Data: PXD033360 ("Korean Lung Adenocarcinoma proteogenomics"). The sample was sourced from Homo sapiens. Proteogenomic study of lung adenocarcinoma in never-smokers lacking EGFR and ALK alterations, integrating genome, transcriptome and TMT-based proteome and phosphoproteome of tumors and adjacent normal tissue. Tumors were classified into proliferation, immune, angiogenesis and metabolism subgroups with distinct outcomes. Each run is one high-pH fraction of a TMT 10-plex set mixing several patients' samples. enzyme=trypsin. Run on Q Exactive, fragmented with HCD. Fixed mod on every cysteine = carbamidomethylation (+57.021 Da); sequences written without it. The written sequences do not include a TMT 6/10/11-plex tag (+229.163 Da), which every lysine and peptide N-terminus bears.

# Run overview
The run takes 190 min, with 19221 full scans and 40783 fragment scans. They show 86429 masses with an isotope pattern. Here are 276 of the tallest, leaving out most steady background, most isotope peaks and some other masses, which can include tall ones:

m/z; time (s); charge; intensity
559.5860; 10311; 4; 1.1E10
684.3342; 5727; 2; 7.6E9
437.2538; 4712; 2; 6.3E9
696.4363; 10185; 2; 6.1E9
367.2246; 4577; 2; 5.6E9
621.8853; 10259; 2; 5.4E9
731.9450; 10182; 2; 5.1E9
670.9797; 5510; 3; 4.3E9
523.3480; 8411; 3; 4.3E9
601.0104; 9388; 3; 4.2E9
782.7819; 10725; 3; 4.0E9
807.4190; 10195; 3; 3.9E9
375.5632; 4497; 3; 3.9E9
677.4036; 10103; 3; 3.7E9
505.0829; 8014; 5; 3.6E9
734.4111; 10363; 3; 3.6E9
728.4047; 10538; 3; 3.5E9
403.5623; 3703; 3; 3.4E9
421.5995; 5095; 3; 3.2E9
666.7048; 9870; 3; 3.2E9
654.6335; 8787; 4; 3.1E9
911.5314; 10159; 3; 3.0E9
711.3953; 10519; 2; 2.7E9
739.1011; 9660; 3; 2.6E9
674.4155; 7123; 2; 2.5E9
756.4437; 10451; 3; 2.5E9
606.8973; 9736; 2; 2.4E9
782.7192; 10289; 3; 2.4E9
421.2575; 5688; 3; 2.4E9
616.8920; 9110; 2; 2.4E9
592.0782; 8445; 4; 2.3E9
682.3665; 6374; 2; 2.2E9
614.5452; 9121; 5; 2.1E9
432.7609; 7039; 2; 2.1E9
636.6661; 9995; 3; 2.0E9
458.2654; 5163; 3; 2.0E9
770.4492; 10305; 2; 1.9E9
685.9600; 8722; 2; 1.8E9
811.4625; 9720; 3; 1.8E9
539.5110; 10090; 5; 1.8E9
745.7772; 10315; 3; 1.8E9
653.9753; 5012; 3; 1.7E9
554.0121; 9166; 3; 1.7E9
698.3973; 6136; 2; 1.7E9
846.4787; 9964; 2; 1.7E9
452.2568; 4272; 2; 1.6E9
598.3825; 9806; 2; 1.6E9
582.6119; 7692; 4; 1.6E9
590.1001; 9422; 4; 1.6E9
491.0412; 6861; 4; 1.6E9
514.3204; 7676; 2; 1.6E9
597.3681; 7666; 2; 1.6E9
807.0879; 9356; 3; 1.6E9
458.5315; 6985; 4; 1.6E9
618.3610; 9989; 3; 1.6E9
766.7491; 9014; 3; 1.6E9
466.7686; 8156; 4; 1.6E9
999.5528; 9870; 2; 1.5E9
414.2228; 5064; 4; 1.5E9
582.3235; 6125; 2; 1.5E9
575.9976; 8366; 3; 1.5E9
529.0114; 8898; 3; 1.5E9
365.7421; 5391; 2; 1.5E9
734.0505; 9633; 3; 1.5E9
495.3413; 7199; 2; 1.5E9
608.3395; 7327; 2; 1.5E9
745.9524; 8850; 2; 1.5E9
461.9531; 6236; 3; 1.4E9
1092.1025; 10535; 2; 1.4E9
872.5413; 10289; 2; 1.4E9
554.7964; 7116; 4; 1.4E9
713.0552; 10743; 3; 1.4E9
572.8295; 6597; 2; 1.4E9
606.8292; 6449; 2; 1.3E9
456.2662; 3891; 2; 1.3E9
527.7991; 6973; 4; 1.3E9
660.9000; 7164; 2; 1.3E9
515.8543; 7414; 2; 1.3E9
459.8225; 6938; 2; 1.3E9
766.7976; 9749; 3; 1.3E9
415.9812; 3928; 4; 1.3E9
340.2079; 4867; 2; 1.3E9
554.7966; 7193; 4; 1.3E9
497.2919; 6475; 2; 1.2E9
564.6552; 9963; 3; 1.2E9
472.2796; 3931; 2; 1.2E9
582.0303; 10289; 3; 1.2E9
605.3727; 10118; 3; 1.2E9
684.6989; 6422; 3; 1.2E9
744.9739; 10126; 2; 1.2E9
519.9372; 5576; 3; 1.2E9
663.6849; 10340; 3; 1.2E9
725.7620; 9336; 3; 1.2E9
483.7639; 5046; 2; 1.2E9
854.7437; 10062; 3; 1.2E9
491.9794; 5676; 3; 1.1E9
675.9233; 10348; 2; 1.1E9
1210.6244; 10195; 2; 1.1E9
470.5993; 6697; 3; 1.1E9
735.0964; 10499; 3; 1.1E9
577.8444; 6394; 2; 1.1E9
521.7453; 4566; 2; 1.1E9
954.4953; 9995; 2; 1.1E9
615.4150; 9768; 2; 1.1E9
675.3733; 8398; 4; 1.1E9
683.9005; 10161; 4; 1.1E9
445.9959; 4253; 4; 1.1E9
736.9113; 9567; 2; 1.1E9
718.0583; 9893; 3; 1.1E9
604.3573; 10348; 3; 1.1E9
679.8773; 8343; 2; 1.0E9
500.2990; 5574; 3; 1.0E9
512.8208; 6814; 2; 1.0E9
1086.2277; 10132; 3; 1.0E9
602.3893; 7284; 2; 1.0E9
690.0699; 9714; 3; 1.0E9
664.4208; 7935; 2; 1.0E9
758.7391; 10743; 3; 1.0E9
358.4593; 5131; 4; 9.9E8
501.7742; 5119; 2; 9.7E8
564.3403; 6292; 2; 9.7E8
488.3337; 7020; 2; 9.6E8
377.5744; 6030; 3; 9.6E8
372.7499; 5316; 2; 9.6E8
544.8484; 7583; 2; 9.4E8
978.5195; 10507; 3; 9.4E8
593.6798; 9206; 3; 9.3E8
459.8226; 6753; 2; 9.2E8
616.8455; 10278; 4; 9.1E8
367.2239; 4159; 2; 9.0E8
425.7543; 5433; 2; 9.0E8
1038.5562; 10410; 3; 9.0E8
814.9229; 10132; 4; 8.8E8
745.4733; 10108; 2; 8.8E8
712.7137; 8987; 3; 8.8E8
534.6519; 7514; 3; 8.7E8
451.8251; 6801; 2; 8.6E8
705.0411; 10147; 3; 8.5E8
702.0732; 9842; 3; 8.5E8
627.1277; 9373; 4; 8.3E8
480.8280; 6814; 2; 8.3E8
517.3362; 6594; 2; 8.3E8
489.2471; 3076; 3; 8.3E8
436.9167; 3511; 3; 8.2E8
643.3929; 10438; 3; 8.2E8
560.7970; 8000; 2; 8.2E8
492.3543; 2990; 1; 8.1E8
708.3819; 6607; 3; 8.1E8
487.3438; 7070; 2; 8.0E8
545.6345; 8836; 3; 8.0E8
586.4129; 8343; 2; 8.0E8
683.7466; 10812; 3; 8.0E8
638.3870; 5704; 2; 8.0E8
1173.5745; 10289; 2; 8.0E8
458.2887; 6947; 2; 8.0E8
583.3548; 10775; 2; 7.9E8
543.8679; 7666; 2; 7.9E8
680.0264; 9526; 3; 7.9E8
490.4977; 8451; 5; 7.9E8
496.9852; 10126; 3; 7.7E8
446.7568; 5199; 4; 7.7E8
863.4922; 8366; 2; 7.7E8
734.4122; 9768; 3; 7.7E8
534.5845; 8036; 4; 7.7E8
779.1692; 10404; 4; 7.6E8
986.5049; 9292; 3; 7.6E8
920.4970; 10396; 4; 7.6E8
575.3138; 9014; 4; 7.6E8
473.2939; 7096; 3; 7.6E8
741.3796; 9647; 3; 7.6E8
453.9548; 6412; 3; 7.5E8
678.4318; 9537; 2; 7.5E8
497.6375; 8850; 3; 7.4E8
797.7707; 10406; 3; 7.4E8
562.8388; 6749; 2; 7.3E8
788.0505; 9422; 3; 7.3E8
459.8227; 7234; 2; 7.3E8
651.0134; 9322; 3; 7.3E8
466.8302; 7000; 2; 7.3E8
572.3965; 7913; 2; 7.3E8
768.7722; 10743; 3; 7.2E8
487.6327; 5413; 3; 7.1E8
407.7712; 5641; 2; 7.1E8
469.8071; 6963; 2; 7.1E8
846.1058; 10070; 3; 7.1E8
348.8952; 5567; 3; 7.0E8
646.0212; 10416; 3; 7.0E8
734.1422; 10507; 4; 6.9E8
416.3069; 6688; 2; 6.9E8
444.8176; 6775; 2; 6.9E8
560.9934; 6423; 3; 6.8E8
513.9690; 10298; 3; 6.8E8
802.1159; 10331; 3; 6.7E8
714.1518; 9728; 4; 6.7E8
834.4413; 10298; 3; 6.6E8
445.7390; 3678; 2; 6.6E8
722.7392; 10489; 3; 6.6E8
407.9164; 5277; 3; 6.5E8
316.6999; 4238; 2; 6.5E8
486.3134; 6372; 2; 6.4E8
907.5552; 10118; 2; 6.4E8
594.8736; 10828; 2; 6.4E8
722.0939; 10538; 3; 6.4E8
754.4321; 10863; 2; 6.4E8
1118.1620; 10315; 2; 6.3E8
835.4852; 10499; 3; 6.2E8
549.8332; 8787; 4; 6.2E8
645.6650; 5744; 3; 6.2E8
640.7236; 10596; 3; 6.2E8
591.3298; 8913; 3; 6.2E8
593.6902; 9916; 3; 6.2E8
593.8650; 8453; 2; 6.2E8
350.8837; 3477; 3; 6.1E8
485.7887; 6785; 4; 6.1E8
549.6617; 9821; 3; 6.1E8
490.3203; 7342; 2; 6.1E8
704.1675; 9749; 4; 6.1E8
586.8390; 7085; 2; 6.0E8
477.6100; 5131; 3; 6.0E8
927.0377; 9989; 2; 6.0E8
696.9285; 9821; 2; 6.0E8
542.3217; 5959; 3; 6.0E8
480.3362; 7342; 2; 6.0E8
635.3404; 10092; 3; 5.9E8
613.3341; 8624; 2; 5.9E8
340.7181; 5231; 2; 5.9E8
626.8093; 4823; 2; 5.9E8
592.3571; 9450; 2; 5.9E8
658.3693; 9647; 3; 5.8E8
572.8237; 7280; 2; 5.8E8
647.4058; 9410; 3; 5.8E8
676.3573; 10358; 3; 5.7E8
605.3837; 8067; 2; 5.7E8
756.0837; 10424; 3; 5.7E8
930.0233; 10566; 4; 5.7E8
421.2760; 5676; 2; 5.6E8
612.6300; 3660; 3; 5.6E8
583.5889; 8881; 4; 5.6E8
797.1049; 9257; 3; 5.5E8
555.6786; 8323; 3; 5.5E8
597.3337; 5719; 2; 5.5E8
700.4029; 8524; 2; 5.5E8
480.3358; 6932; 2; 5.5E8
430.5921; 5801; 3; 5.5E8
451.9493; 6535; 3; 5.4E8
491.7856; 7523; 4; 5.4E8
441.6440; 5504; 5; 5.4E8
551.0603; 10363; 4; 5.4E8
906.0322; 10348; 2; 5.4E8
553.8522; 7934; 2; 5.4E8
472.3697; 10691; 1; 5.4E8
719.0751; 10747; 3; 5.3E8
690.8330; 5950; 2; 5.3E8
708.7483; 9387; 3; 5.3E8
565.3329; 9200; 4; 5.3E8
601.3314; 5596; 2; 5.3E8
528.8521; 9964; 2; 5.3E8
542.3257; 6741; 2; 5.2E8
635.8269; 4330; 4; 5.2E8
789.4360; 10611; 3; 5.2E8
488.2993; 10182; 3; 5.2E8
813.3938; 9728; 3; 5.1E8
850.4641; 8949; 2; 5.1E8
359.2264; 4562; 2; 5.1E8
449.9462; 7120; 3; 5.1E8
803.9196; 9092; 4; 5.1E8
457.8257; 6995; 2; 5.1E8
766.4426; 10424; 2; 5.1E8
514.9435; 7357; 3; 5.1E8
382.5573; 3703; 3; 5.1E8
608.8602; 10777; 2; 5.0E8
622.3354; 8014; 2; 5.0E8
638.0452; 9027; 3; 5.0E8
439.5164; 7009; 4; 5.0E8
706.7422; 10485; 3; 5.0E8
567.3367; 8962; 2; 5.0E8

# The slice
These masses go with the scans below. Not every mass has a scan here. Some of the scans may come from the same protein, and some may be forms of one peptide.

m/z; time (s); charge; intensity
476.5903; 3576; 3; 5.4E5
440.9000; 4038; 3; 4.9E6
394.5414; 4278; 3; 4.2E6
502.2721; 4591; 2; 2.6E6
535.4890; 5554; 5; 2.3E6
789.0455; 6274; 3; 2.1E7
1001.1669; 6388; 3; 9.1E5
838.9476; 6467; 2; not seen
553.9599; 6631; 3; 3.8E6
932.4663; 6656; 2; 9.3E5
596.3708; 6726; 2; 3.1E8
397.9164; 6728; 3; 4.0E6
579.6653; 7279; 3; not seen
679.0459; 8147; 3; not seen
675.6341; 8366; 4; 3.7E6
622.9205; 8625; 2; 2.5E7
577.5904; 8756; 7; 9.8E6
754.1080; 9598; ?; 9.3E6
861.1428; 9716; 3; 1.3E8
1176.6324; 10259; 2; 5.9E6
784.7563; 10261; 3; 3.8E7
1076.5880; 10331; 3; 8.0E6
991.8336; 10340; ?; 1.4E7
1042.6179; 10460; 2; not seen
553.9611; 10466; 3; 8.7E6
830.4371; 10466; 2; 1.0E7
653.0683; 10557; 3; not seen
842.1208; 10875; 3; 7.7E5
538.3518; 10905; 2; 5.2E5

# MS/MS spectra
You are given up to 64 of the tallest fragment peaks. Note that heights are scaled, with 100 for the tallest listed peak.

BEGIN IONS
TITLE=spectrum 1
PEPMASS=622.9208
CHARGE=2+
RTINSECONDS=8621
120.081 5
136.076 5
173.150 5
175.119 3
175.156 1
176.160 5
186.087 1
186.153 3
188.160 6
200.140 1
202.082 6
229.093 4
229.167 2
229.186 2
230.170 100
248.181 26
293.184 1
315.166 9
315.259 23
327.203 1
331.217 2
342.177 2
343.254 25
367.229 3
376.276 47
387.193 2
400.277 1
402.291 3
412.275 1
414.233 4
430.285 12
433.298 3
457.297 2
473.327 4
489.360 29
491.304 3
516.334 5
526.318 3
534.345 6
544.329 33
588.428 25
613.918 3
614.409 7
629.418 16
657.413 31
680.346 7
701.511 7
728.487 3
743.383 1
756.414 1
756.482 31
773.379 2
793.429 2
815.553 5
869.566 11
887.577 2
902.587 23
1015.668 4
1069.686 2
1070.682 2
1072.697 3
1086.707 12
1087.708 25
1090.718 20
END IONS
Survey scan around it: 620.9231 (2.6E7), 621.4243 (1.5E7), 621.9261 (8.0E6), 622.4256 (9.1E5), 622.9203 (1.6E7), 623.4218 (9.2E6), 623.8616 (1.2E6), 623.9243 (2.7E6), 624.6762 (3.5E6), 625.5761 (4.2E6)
Fragment annotation:
y1	376.276
y2	489.360
y3	588.428
y4	701.511
y5	815.553
y6	902.587
b1	343.254
b2	430.285
b3	544.329
b4	657.413
b5	756.482
b6	869.566
b2-H2O	412.275
b3-H2O	526.318
a1	315.259
a2	402.291
a3	516.334
a4	629.418
a5	728.487
p-H2O++	613.918
p-NH3++	614.409
internal SN	202.082
internal SNI	315.166
internal NIV	327.203
internal SNIV	414.233
intact tag	230.170
Sequences that fit:
1. ISNIVIK - highly likely
2. LSNIVLK - less likely
The sequence fits with Ile and with Leu.
Protein: GPI-anchor transamidase component PIGS (PIGS, Q96S52) (or a close relative)

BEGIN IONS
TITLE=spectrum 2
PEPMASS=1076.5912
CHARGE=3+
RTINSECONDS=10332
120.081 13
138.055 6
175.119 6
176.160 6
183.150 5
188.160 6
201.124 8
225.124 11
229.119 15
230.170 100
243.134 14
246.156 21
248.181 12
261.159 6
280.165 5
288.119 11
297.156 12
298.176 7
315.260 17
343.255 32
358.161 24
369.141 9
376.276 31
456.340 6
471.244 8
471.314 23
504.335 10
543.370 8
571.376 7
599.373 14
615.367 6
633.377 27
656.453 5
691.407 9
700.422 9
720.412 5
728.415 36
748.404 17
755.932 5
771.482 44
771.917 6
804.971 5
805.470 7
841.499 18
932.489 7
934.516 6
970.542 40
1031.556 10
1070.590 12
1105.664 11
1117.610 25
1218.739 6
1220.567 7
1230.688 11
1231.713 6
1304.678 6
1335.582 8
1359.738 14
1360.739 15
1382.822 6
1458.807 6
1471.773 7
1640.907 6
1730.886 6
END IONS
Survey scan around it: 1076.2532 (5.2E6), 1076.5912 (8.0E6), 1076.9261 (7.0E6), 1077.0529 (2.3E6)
Fragment annotation: none
Sequences that fit: unidentified

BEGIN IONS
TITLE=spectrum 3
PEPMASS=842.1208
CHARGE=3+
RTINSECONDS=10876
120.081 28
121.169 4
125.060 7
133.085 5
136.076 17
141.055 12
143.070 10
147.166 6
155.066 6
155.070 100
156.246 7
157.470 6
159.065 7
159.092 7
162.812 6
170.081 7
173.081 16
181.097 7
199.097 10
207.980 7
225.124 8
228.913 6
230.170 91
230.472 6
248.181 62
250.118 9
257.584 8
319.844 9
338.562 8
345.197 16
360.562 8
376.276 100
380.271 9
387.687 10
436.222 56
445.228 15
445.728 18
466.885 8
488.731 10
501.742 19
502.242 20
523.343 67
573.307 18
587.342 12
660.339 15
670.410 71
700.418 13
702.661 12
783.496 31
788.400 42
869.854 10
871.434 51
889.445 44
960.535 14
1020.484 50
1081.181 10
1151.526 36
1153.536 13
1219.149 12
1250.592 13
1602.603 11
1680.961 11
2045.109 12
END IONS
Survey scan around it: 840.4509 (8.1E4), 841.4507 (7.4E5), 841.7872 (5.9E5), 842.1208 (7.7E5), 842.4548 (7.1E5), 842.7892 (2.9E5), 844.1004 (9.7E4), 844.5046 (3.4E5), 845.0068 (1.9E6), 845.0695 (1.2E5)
Fragment annotation:
y1	376.276
y2	523.343
y3	670.410
y4	783.496
b1	345.197
b3	573.307
b4	660.339
b5	788.400
b6	889.445
b7	1020.484
b8	1151.526
b9	1250.592
b6-H2O	871.434
immonium F	120.081
immonium Y	136.076
intact tag	230.170
Sequences that fit:
1. DLDSQTMMVLVNYIFFK at M+2 - almost certain
Protein: Alpha-1-antichymotrypsin (SERPINA3, P01011)

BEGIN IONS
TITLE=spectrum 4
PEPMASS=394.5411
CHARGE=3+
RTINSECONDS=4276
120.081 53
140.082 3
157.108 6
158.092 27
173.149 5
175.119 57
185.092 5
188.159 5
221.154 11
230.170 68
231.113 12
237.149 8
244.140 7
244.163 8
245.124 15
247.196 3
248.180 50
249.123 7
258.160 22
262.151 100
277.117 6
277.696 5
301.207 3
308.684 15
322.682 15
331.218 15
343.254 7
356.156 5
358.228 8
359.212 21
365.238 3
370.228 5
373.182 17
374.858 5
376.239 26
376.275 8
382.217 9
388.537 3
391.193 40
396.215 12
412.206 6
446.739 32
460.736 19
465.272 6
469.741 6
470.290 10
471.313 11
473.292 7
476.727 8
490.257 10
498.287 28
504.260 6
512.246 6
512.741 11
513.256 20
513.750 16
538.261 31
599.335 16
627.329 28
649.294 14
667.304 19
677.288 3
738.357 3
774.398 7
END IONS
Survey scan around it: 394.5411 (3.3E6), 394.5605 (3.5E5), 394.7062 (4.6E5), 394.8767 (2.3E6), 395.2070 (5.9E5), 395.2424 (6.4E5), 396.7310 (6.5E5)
Fragment annotation:
y1	175.119
y2	262.151
y3	391.193
y4	538.261
y5	667.304
y6++	412.206
b1	359.212
b2++	258.160
b3++	322.682
b4++	396.215
b5++	460.736
y1-H2O	157.108
y1-NH3	158.092
y2-H2O	244.140
y2-NH3	245.124
y3-H2O	373.182
y5-H2O	649.294
b2-NH3	498.287
b3-NH3	627.329
b4-NH3	774.398
a1	331.218
p-H2O+++	388.537
internal EF-CO	249.123
internal EF	277.117
immonium F	120.081
intact tag	230.170
Sequences that fit:
1. Q[Deamidated]REFESR - almost certain
Protein: Prelamin-A/C (LMNA, P02545)

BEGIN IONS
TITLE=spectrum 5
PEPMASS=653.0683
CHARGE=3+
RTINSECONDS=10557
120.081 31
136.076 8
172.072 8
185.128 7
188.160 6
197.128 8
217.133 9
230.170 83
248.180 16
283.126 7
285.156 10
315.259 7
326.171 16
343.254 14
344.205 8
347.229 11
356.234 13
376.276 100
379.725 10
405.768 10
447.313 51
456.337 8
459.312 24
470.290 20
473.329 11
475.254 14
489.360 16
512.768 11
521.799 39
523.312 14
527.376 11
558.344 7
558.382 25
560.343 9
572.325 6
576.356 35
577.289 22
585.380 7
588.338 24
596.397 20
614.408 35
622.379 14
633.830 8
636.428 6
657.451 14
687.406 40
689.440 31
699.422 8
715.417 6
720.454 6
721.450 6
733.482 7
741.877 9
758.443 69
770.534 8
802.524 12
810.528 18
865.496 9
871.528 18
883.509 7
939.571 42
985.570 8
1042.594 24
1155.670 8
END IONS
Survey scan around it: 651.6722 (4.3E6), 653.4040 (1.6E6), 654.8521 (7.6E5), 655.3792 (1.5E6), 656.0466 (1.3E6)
Fragment annotation:
y1	376.276
y2	447.313
y3	576.356
y4	689.440
y5	802.524
b2	475.254
b3	588.338
b4	687.406
b5	758.443
b6	871.528
b7	985.570
b8	1042.594
b9	1155.670
y3-H2O	558.344
a3	560.343
internal ING	285.156
intact tag	230.170
Sequences that fit:
1. MNLVAINGLLLEAK - almost certain
Protein: TPR and ankyrin repeat-containing protein 1 (TRANK1, O15050)

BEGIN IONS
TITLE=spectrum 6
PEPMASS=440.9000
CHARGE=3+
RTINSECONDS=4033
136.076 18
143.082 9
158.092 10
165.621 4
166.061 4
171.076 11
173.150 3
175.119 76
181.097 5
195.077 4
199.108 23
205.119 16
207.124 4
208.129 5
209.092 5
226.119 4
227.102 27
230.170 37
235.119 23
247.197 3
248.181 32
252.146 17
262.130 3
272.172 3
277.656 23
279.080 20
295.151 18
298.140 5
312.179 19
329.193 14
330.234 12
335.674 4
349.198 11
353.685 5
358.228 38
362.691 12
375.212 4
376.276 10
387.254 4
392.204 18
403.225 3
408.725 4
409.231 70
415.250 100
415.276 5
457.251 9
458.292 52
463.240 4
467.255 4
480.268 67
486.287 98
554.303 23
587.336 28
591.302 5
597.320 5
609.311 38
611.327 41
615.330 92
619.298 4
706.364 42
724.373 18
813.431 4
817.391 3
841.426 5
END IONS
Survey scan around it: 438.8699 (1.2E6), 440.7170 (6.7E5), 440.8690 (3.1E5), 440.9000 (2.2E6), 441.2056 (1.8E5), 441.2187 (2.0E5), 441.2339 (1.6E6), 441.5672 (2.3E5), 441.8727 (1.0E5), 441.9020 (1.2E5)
Fragment annotation:
y1	175.119
y2	312.179
y3	409.231
y3++	205.119
y4	480.268
y5	609.311
y6	706.364
y6++	353.685
b1	358.228
b2	415.250
b3	486.287
b4	615.330
b6	841.426
y1-NH3	158.092
y2-NH3	295.151
y3-NH3	392.204
y4-NH3	463.240
y5-H2O	591.302
y7-H2O	817.391
b4-H2O	597.320
a1	330.234
a2	387.254
a3	458.292
a4	587.336
a6	813.431
internal EP-CO	199.108
internal PH-CO	207.124
internal EP-H2O	209.092
internal EP	227.102
internal PH	235.119
internal AEP	298.140
intact tag	230.170
Sequences that fit:
1. QGAEPEAPHR - almost certain
Protein: Protein Shroom2 (SHROOM2, Q13796)

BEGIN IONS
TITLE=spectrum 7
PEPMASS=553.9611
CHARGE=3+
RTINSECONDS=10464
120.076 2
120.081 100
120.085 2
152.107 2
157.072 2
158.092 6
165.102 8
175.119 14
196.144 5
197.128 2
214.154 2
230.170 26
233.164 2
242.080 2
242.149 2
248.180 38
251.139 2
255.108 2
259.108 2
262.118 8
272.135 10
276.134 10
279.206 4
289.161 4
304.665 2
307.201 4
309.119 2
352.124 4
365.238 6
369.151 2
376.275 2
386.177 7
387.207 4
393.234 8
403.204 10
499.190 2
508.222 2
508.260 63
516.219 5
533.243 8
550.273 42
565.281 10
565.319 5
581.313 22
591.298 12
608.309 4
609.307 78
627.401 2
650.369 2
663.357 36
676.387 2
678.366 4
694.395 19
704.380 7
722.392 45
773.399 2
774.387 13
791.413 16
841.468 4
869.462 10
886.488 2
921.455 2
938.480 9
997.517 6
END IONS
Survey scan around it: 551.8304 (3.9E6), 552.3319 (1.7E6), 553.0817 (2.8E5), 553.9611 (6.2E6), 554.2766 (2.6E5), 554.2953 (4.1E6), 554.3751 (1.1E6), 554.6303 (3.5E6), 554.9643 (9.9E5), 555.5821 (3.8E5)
Fragment annotation:
y1	175.119
y2	289.161
y3	403.204
y4	550.273
y5	663.357
y6	791.413
y7	938.480
b1	393.234
b2	508.260
b3	609.307
b4	722.392
b5	869.462
b6	997.517
y1-NH3	158.092
y2-NH3	272.135
y3-NH3	386.177
y4-NH3	533.243
y6-NH3	774.387
y7-NH3	921.455
b3-H2O	591.298
b4-H2O	704.380
a1	365.238
a3	581.313
a4	694.395
a5	841.468
internal QI-CO	214.154
internal QI	242.149
internal FN	262.118
internal FQ	276.134
immonium F	120.081
intact tag	230.170
Sequences that fit:
1. YDTIFQIFNNR - almost certain
Protein: Caspase-4 (CASP4, P49662) (or a close relative)

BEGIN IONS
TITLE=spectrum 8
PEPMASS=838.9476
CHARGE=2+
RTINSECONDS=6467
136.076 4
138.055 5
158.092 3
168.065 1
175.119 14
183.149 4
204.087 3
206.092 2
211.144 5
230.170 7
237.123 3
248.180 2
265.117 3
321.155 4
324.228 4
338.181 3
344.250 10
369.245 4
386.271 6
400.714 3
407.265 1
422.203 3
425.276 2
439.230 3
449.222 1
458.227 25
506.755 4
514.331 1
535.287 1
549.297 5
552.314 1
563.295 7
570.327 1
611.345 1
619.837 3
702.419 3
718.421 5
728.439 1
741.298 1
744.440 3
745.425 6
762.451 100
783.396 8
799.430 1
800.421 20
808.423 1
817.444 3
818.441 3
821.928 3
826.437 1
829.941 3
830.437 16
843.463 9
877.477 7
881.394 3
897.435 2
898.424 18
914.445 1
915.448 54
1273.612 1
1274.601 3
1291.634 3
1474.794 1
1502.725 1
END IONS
Fragment annotation:
y1	175.119
y2	338.181
y3	439.230
y4	552.314
y6	762.451
y7	877.477
y11	1291.634
b1	386.271
b2	514.331
b5	800.421
b6	915.448
b6++	458.227
b7++	506.755
b8++	563.295
b9++	619.837
y1-NH3	158.092
y2-NH3	321.155
y3-NH3	422.203
y4-NH3	535.287
y6-H2O	744.440
y6-NH3	745.425
y11-H2O	1273.612
y11-NH3	1274.601
b3-NH3	611.345
b5-NH3	783.396
b6-H2O	897.435
b6-NH3	898.424
b6-H2O++	449.222
p-H2O++	829.941
p-NH3++	830.437
internal PL-CO	183.149
internal PL	211.144
internal TY-CO	237.123
internal TY	265.117
internal PLL	324.228
internal PLLT	425.276
immonium Y	136.076
intact tag	230.170
Sequences that fit:
1. RQNGDDPLLTYR - almost certain
Protein: Prelamin-A/C (LMNA, P02545)

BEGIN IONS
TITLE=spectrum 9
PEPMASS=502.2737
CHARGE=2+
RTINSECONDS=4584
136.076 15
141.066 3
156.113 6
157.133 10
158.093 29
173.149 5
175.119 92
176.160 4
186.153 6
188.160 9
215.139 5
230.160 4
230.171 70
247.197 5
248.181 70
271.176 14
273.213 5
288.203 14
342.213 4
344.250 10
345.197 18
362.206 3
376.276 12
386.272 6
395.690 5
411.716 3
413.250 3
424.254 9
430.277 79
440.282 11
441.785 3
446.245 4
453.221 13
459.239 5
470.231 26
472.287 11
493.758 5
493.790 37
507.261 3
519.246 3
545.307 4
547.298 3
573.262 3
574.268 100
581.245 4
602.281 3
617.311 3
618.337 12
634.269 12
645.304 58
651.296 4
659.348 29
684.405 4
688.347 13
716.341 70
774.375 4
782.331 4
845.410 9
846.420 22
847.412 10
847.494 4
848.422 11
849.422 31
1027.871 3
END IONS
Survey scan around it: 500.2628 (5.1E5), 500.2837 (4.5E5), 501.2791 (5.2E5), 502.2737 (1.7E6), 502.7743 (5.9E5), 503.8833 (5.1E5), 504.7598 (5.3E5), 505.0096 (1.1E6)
Fragment annotation:
y1	175.119
y2	288.203
y4	430.277
y5	545.307
y6	659.348
b1	345.197
b2	459.239
b3	574.268
b4	645.304
b5	716.341
y1-NH3	158.093
y2-NH3	271.176
y3-NH3	342.213
y4-NH3	413.250
a4	617.311
a5	688.347
p-NH3++	493.758
intact tag	230.171
Sequences that fit:
1. DNDAAIR - almost certain
Protein: Methylenetetrahydrofolate reductase (NADPH) (MTHFR, P42898)

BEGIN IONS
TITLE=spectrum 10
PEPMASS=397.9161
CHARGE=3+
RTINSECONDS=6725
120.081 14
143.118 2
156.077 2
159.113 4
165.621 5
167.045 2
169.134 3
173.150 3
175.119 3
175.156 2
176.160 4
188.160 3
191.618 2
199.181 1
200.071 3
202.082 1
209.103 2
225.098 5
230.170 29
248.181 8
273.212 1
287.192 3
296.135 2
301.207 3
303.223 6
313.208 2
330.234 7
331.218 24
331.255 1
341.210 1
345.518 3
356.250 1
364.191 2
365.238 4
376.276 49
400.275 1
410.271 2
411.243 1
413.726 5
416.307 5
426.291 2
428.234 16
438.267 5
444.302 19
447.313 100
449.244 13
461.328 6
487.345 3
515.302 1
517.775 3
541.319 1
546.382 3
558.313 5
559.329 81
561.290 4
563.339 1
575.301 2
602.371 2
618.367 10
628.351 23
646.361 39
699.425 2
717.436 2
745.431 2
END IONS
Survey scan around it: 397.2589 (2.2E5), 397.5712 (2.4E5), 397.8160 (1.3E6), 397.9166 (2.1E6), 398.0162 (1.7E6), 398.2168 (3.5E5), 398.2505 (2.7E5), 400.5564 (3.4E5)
Fragment annotation:
y1	376.276
y2	447.313
y3	546.382
b1	331.218
b2	444.302
b3	559.329
b4	646.361
b5	745.431
b2-H2O	426.291
b3-H2O	541.319
b4-H2O	628.351
a1	303.223
a2	416.307
a4	618.367
a5	717.436
intact tag	230.170
Sequences that fit:
1. TLDSVAK - almost certain
Protein: Prelamin-A/C (LMNA, P02545)

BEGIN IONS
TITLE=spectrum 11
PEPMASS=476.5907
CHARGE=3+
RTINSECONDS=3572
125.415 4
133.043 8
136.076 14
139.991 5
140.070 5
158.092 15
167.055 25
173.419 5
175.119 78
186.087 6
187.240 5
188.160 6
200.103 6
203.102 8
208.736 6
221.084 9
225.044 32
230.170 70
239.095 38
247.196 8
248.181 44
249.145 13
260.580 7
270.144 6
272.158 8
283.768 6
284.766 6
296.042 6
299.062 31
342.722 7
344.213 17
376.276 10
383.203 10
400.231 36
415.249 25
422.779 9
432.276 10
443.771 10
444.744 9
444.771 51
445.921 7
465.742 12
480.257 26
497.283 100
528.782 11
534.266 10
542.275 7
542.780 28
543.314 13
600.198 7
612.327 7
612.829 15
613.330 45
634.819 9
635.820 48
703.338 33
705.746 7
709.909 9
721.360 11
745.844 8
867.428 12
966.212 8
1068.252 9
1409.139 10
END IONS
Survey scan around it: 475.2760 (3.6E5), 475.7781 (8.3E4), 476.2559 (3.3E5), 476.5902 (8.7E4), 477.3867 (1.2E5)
Fragment annotation:
y1	175.119
y4	400.231
y5	497.283
y5++	249.145
y10++	542.275
b1	344.213
b2	415.249
b3	543.314
b4	703.338
b6++	465.742
b8++	542.780
y1-NH3	158.092
y4-NH3	383.203
y5-NH3	480.257
y8-NH3	867.428
b8-NH3++	534.266
immonium C(cam)	133.043
intact tag	230.170
Sequences that fit:
1. NAQCARPGPAR at M+1 - almost certain
Protein: Serine/threonine-protein kinase SIK1 (SIK1, P57059)

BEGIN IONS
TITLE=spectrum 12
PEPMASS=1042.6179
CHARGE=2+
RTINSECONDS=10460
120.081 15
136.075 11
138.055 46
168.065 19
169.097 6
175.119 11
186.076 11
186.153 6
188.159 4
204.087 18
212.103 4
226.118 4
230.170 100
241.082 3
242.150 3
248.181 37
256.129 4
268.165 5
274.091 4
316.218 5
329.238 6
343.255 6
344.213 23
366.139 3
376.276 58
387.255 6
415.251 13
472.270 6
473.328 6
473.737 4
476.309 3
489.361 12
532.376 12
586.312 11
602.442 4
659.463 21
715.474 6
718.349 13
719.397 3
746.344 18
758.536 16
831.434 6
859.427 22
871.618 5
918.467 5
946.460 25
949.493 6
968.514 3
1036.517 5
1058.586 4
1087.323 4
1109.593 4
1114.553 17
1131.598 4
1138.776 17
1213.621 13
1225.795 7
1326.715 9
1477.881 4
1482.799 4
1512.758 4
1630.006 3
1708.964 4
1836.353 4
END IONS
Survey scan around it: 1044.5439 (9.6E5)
Fragment annotation:
y1	376.276
y2	489.361
y3	602.442
y4	659.463
y5	758.536
y6	871.618
y9	1138.776
y10	1225.795
b1	344.213
b2	415.251
b3	472.270
b4	586.312
b5	746.344
b6	859.427
b7	946.460
b9	1114.553
b10	1213.621
b11	1326.715
b13	1482.799
b15	1708.964
a1	316.218
a2	387.255
a5	718.349
a6	831.434
a7	918.467
internal PA	169.097
internal SPA	256.129
internal PAV	268.165
intact tag	230.170
Sequences that fit:
1. NAGNCLSPAVIVGLLK - almost certain
Protein: D-3-phosphoglycerate dehydrogenase (PHGDH, O43175)

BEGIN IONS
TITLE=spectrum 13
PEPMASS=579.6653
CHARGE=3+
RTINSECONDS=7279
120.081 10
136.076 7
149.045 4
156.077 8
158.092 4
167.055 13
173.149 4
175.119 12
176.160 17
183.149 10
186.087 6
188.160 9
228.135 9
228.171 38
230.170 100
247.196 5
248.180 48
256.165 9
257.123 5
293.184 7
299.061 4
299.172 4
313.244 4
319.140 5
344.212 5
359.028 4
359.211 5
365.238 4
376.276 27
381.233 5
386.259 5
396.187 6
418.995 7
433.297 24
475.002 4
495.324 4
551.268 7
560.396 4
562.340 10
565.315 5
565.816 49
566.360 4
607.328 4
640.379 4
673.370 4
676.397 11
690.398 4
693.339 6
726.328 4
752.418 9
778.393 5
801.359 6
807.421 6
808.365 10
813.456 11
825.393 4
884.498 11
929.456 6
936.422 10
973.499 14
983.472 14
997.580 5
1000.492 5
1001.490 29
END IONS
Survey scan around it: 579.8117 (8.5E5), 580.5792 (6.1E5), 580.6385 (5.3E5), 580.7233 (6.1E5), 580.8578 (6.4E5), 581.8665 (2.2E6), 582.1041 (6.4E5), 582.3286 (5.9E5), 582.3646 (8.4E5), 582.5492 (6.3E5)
Fragment annotation: none
Sequences that fit: unassigned

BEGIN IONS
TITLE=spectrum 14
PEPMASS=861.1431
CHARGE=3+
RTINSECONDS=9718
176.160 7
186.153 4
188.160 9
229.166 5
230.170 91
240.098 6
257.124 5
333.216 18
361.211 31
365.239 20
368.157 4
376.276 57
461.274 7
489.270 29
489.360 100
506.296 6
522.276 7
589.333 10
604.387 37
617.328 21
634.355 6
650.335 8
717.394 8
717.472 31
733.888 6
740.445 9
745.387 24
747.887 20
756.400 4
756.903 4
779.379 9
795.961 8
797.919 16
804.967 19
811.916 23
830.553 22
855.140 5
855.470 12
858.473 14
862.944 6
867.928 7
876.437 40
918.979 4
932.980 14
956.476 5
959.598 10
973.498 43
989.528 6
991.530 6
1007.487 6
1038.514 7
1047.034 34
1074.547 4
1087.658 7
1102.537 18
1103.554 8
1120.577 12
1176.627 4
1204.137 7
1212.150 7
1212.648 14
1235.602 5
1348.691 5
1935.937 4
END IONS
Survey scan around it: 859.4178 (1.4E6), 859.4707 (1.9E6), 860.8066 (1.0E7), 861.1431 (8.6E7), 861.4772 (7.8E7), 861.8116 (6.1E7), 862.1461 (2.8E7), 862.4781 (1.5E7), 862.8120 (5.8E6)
Fragment annotation:
y1	376.276
y2	489.360
y3	604.387
y4	717.472
y5	830.553
y6	959.598
y7	1087.658
b4	717.394
b6-NH3	956.476
intact tag	230.170
Sequences that fit:
1. ARMQ[Deamidated]QQLDEYQELLDIK at M+1 - more likely than not
2. ARMQQQLDEYQELLDIK at M+2 - less likely
3. ARMQQQ[Deamidated]LDEYQELLDIK at M+1 - less likely
The extra dalton could be deamidation or an isotope peak.
Protein: Prelamin-A/C (LMNA, P02545)

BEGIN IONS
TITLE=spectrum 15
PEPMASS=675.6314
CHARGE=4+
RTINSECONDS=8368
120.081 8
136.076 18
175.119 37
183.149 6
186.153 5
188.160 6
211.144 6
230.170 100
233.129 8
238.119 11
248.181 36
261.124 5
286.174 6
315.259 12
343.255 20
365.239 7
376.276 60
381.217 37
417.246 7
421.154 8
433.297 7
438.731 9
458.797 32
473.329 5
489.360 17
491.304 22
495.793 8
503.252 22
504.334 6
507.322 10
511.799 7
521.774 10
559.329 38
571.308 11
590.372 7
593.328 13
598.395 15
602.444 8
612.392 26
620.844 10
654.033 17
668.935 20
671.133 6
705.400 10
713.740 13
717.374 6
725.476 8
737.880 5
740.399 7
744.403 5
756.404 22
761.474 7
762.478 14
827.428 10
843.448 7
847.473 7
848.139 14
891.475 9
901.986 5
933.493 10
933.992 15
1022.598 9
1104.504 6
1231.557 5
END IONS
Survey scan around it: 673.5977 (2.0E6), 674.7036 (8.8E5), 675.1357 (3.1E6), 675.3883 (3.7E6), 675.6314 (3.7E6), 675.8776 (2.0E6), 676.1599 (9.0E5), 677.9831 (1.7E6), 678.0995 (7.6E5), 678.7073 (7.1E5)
Fragment annotation:
y1	175.119
y3	417.246
y6++	381.217
y7++	438.731
y8++	503.252
y12++	737.880
y15++	891.475
y16+++	713.740
b1	343.255
b3	559.329
b4++	458.797
b5++	507.322
b7++	612.392
b8++	668.935
b9++	725.476
y6-NH3	744.403
y10-NH3	1231.557
a1	315.259
intact tag	230.170
Sequences that fit:
1. LTDKPPLLIQDEDSTRIER at M+2 - more likely than not
2. LTDKPPLLIQ[Deamidated]DEDSTRIER at M+1 - less likely
The extra dalton could be deamidation or an isotope peak.
Protein: Protein Shroom2 (SHROOM2, Q13796)

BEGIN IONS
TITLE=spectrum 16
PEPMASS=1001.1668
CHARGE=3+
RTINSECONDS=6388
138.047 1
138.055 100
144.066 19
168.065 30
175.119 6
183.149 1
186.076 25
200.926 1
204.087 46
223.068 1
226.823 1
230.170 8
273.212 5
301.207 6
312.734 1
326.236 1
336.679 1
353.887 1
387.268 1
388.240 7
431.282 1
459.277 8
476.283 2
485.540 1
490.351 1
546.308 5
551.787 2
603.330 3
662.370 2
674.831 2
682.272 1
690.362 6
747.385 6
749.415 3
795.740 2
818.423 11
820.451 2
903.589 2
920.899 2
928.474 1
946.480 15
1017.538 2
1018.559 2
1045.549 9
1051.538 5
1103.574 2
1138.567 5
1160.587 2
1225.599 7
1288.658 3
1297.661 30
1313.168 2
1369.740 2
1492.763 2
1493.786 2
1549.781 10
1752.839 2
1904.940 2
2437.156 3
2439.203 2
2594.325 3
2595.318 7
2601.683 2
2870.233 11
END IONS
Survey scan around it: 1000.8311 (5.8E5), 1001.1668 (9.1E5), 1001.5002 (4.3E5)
Fragment annotation:
y1	175.119
b1	301.207
b2	388.240
b3	459.277
b4	546.308
b5	603.330
b6	690.362
b7	747.385
b8	818.423
b9	946.480
b10	1045.549
b14	1369.740
b27++	1288.658
b9-H2O	928.474
a1	273.212
a3	431.282
a6	662.370
intact tag	230.170
Sequences that fit:
1. ASASGSGAQVGGPISSGSSASSVTVTRSYR at M+1 - highly likely
Protein: Prelamin-A/C (LMNA, P02545)

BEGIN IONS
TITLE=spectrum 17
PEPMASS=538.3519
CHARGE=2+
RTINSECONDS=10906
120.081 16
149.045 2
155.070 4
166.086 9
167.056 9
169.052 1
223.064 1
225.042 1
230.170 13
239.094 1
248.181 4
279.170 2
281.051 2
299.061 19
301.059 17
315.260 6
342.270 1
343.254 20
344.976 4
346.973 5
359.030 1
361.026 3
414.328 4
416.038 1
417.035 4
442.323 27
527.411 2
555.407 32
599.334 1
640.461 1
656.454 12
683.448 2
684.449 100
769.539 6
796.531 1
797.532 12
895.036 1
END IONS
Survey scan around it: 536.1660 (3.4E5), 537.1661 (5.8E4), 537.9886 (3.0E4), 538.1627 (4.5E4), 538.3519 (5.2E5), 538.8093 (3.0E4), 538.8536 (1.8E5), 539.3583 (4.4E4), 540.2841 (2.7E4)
Fragment annotation:
y1	166.086
y2	279.170
b1	343.254
b2	442.323
b3	555.407
b4	684.449
b5	797.532
a1	315.260
a2	414.328
a3	527.411
a4	656.454
a5	769.539
immonium F	120.081
intact tag	230.170
Sequences that fit:
1. LVLEILF - about even
2. LVLELIF - about even
The sequence fits with Ile and with Leu.
Protein: UPF0669 protein C6orf120 (C6orf120, Q7Z4R8) (or a close relative)

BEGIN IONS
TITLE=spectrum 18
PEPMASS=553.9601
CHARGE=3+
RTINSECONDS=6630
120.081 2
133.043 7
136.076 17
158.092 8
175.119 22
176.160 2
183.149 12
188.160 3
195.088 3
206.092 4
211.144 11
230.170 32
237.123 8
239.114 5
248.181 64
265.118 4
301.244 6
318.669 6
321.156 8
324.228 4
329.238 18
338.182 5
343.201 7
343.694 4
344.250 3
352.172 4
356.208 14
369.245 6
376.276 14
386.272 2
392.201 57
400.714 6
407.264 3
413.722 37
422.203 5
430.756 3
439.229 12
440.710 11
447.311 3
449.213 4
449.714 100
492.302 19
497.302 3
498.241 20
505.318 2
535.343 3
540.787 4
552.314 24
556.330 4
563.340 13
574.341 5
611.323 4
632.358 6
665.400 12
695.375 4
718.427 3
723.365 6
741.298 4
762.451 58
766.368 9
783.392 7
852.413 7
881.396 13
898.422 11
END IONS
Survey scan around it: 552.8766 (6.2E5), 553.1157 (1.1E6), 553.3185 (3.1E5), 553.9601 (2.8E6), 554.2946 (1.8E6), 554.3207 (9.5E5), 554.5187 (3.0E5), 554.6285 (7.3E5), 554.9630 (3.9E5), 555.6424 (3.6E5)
Fragment annotation: none
Sequences that fit: not identified

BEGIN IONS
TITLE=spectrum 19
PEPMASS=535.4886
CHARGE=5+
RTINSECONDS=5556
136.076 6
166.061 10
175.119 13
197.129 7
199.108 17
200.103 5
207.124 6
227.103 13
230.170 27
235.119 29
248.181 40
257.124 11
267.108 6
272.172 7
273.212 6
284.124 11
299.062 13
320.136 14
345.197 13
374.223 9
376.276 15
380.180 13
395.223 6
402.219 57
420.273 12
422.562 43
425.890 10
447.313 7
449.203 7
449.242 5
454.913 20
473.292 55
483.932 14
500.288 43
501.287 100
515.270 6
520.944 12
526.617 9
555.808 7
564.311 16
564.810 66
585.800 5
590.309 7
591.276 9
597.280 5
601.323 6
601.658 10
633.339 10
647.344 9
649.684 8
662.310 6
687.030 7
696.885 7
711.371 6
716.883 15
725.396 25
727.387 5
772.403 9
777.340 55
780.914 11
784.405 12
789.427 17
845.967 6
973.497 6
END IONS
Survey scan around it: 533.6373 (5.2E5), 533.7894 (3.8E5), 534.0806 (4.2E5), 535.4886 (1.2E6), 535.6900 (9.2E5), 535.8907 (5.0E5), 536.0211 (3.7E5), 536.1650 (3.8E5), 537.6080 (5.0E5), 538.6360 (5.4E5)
Fragment annotation:
y1	175.119
y2	272.172
y6++	395.223
y11++	696.885
y12++	725.396
y12+++	483.932
y13+++	526.617
y14++	845.967
y14+++	564.311
y17+++	649.684
b1	345.197
b2	402.219
b3	501.287
b5	727.387
b6	784.405
y6-NH3	772.403
y9-NH3++	590.309
y12-NH3++	716.883
y13-NH3++	780.914
a2	374.223
a3	473.292
internal VP	197.129
internal PT	199.108
internal AQ	200.103
internal PE	227.103
internal GAQ	257.124
internal PEG	284.124
immonium Y	136.076
intact tag	230.170
Sequences that fit:
1. DGVPEGAQLQGPVHRNPTYRPR - almost certain
Protein: Y-box-binding protein 3 (YBX3, P16989)

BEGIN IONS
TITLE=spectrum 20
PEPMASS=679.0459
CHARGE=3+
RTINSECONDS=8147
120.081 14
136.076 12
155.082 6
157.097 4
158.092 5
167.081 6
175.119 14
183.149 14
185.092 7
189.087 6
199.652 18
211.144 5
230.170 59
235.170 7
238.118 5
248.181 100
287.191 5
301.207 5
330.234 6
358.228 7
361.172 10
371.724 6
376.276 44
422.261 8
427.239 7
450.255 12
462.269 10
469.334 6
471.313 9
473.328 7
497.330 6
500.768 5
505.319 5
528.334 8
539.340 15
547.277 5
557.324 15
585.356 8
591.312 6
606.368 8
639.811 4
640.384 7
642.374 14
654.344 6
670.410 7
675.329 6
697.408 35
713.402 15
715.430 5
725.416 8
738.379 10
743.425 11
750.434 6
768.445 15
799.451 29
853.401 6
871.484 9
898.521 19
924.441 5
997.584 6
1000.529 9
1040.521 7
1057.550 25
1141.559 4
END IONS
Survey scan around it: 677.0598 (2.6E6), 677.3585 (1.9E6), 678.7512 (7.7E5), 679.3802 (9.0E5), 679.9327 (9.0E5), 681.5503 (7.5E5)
Fragment annotation:
y1	376.276
y2	539.340
y3	640.384
y4	697.408
y5	768.445
b1	301.207
b2	358.228
b3	471.313
b4	528.334
b5	585.356
b6	642.374
b7	743.425
b8	871.484
b9	1000.529
b10	1057.550
y5-H2O	750.434
b7-H2O	725.416
b10-NH3	1040.521
a2	330.234
a7	715.430
immonium Y	136.076
intact tag	230.170
Sequences that fit:
1. AGLGGGTQEGPLAGTYK - almost certain
Protein: Protein Shroom2 (SHROOM2, Q13796)

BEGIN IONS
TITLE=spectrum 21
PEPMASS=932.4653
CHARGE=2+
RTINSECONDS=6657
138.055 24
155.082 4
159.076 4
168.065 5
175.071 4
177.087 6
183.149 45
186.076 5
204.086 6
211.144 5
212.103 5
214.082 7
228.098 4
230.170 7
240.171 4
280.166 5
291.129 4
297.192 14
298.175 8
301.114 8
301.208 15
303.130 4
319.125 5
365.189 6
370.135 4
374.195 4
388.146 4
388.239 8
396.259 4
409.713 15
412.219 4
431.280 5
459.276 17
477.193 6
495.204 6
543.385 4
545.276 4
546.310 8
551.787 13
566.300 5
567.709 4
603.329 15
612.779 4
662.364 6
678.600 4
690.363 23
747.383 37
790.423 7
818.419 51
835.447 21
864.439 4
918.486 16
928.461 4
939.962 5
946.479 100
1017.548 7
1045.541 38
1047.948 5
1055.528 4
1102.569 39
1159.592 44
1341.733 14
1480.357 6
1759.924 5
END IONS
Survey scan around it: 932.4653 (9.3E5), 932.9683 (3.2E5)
Fragment annotation:
y2	177.087
y6	495.204
b1	301.208
b2	388.239
b3	459.276
b4	546.310
b5	603.329
b6	690.363
b7	747.383
b8	818.419
b9	946.479
b10	1045.541
b11	1102.569
b12	1159.592
y2-H2O	159.076
y4-H2O	303.130
y6-H2O	477.193
b9-H2O	928.461
a3	431.280
a6	662.364
a8	790.423
a9	918.486
a10	1017.548
internal GP	155.082
internal SS	175.071
internal PI-CO	183.149
internal PI	211.144
internal GGP	212.103
internal PIS-H2O	280.166
internal PIS	298.175
internal SSGS	319.125
intact tag	230.170
Sequences that fit:
1. ASASGSGAQVGGPISSGSSA - almost certain
Protein: Prelamin-A/C (LMNA, P02545)

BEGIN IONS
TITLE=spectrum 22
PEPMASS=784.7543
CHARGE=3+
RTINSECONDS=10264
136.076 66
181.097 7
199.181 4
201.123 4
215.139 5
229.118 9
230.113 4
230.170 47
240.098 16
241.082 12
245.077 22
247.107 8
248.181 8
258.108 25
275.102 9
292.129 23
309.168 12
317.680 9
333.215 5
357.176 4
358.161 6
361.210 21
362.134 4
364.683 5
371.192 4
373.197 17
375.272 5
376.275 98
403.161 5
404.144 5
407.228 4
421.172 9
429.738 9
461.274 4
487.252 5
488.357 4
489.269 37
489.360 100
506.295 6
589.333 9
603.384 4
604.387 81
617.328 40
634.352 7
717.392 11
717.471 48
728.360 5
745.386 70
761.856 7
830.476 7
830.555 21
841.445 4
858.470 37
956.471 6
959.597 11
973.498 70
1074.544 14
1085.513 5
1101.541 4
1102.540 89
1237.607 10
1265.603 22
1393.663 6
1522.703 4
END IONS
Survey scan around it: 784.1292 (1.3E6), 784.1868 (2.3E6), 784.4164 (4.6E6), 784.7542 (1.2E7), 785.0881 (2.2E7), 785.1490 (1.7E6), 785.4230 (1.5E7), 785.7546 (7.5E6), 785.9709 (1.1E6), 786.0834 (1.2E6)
Fragment annotation:
y1	376.275
y2	489.360
y3	604.387
y4	717.471
y5	830.555
y6	959.597
b1	361.210
b2	489.269
b3	617.328
b4	745.386
b5	858.470
b6	973.498
b7	1102.540
b8	1265.603
b9	1393.663
b10	1522.703
b4-NH3	728.360
b5-NH3	841.445
b6-NH3	956.471
b7-NH3	1085.513
a1	333.215
a2	461.274
a3	589.333
a4	717.392
a5	830.476
a7	1074.544
a8	1237.607
internal LD-CO	201.123
internal LD	229.118
internal QE-CO	230.113
internal QE-H2O	240.098
internal DE	245.077
internal QE	258.108
internal YQ	292.129
internal QLD	357.176
internal LDE	358.161
internal QEL	371.192
internal EYQ-H2O	403.161
internal EYQ	421.172
immonium Y	136.076
intact tag	230.170
Sequences that fit:
1. MQQQLDEYQELLDIK - almost certain
Protein: Prelamin-A/C (LMNA, P02545)

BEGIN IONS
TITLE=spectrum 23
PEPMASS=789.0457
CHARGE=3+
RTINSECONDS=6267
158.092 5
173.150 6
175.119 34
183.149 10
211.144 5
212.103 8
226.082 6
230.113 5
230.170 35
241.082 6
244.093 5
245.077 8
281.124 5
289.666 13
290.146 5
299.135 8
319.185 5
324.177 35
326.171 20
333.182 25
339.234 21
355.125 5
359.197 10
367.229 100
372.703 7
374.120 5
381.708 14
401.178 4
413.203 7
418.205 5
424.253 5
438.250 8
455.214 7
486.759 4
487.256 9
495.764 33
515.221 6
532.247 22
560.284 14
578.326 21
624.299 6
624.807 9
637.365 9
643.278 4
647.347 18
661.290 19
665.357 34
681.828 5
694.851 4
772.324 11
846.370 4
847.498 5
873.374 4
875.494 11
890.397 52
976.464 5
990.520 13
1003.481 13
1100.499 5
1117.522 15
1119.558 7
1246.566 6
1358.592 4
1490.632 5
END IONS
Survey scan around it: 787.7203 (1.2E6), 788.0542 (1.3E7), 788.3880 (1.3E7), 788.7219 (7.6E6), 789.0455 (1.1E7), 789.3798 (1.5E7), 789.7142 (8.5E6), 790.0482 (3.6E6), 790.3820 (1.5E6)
Fragment annotation:
y1	175.119
y2	290.146
y3	418.205
y4	532.247
y5	661.290
y7	890.397
y8	1003.481
y9	1117.522
y10	1246.566
y12	1490.632
b1	367.229
b3	578.326
b3++	289.666
b4	665.357
b4++	333.182
b5++	381.708
b6	875.494
b6++	438.250
b7	990.520
b7++	495.764
b8	1119.558
b8++	560.284
b9++	624.807
b10++	681.828
y1-NH3	158.092
y3-NH3	401.178
y4-NH3	515.221
y5-H2O	643.278
y6-NH3	772.324
y7-NH3	873.374
y9-NH3	1100.499
y11-NH3	1358.592
b4-H2O	647.347
b4-H2O++	324.177
b5-H2O++	372.703
b7-H2O++	486.759
b7-NH3++	487.256
a1	339.234
a4	637.365
a6	847.498
internal PL-CO	183.149
internal PL	211.144
internal PN	212.103
internal EN-H2O	226.082
internal TQ	230.113
internal EN	244.093
internal DE	245.077
internal PNS-H2O	281.124
internal PNS	299.135
internal PLD	326.171
internal DEE	374.120
internal SPLD	413.203
internal PLDE	455.214
internal PNSPLD	624.299
intact tag	230.170
Sequences that fit:
1. HPNSPLDEENLTQENQDR - almost certain
Protein: Alpha-1-antichymotrypsin (SERPINA3, P01011)

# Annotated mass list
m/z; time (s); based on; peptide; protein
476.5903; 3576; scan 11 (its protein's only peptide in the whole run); NAQCARPGPAR at M+1; SIK1 (rests on one peptide)
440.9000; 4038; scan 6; QGAEPEAPHR; SHROOM2
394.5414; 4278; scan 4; Q[Deamidated]REFESR; LMNA
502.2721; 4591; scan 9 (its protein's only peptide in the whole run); DNDAAIR; MTHFR (rests on one peptide)
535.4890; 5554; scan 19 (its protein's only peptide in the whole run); DGVPEGAQLQGPVHRNPTYRPR; YBX3 (rests on one peptide)
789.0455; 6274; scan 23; HPNSPLDEENLTQENQDR; SERPINA3
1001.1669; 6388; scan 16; ASASGSGAQVGGPISSGSSASSVTVTRSYR at M+1; LMNA
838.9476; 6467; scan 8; RQNGDDPLLTYR; LMNA
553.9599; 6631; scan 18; unknown; -
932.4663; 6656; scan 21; ASASGSGAQVGGPISSGSSA; LMNA
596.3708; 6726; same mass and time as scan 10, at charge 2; TLDSVAK; LMNA
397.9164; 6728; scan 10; TLDSVAK; LMNA
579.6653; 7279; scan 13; unknown; -
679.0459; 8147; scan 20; AGLGGGTQEGPLAGTYK; SHROOM2
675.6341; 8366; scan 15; LTDKPPLLIQDEDSTRIER at M+2 (uncertain); SHROOM2
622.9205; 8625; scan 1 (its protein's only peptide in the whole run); ISNIVIK; PIGS (or a close relative) (rests on one peptide)
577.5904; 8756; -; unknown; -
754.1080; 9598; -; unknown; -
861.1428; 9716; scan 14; ARMQ[Deamidated]QQLDEYQELLDIK at M+1 (uncertain); LMNA
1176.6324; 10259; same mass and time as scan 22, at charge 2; MQQQLDEYQELLDIK; LMNA
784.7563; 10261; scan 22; MQQQLDEYQELLDIK; LMNA
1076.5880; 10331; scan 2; unknown; -
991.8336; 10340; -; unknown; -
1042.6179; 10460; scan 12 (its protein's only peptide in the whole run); NAGNCLSPAVIVGLLK; PHGDH (rests on one peptide)
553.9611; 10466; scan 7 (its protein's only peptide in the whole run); YDTIFQIFNNR; CASP4 (or a close relative) (rests on one peptide)
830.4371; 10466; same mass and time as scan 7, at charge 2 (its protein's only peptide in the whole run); YDTIFQIFNNR; CASP4 (or a close relative) (rests on one peptide)
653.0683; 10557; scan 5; MNLVAINGLLLEAK; TRANK1
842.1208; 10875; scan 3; DLDSQTMMVLVNYIFFK at M+2; SERPINA3
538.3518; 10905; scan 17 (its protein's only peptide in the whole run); LVLEILF (I or L uncertain); C6orf120 (or a close relative) (rests on one peptide)

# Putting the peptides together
- Scans 3 and 23: 2 peptides of Alpha-1-antichymotrypsin (SERPINA3, P01011). These scans cover residues 24-41 and 198-214 of its 423 residues.
- Scans 4, 8, 10, 14, 16, 21 and 22: 7 peptides of Prelamin-A/C (LMNA, P02545). These scans cover residues 91-97, 234-240, 350-366, 471-482 and 598-627 of its 664 residues.
- Scans 6, 15 and 20: 3 peptides of Protein Shroom2 (SHROOM2, Q13796). These scans cover residues 665-681, 1181-1199 and 1266-1275 of its 1616 residues.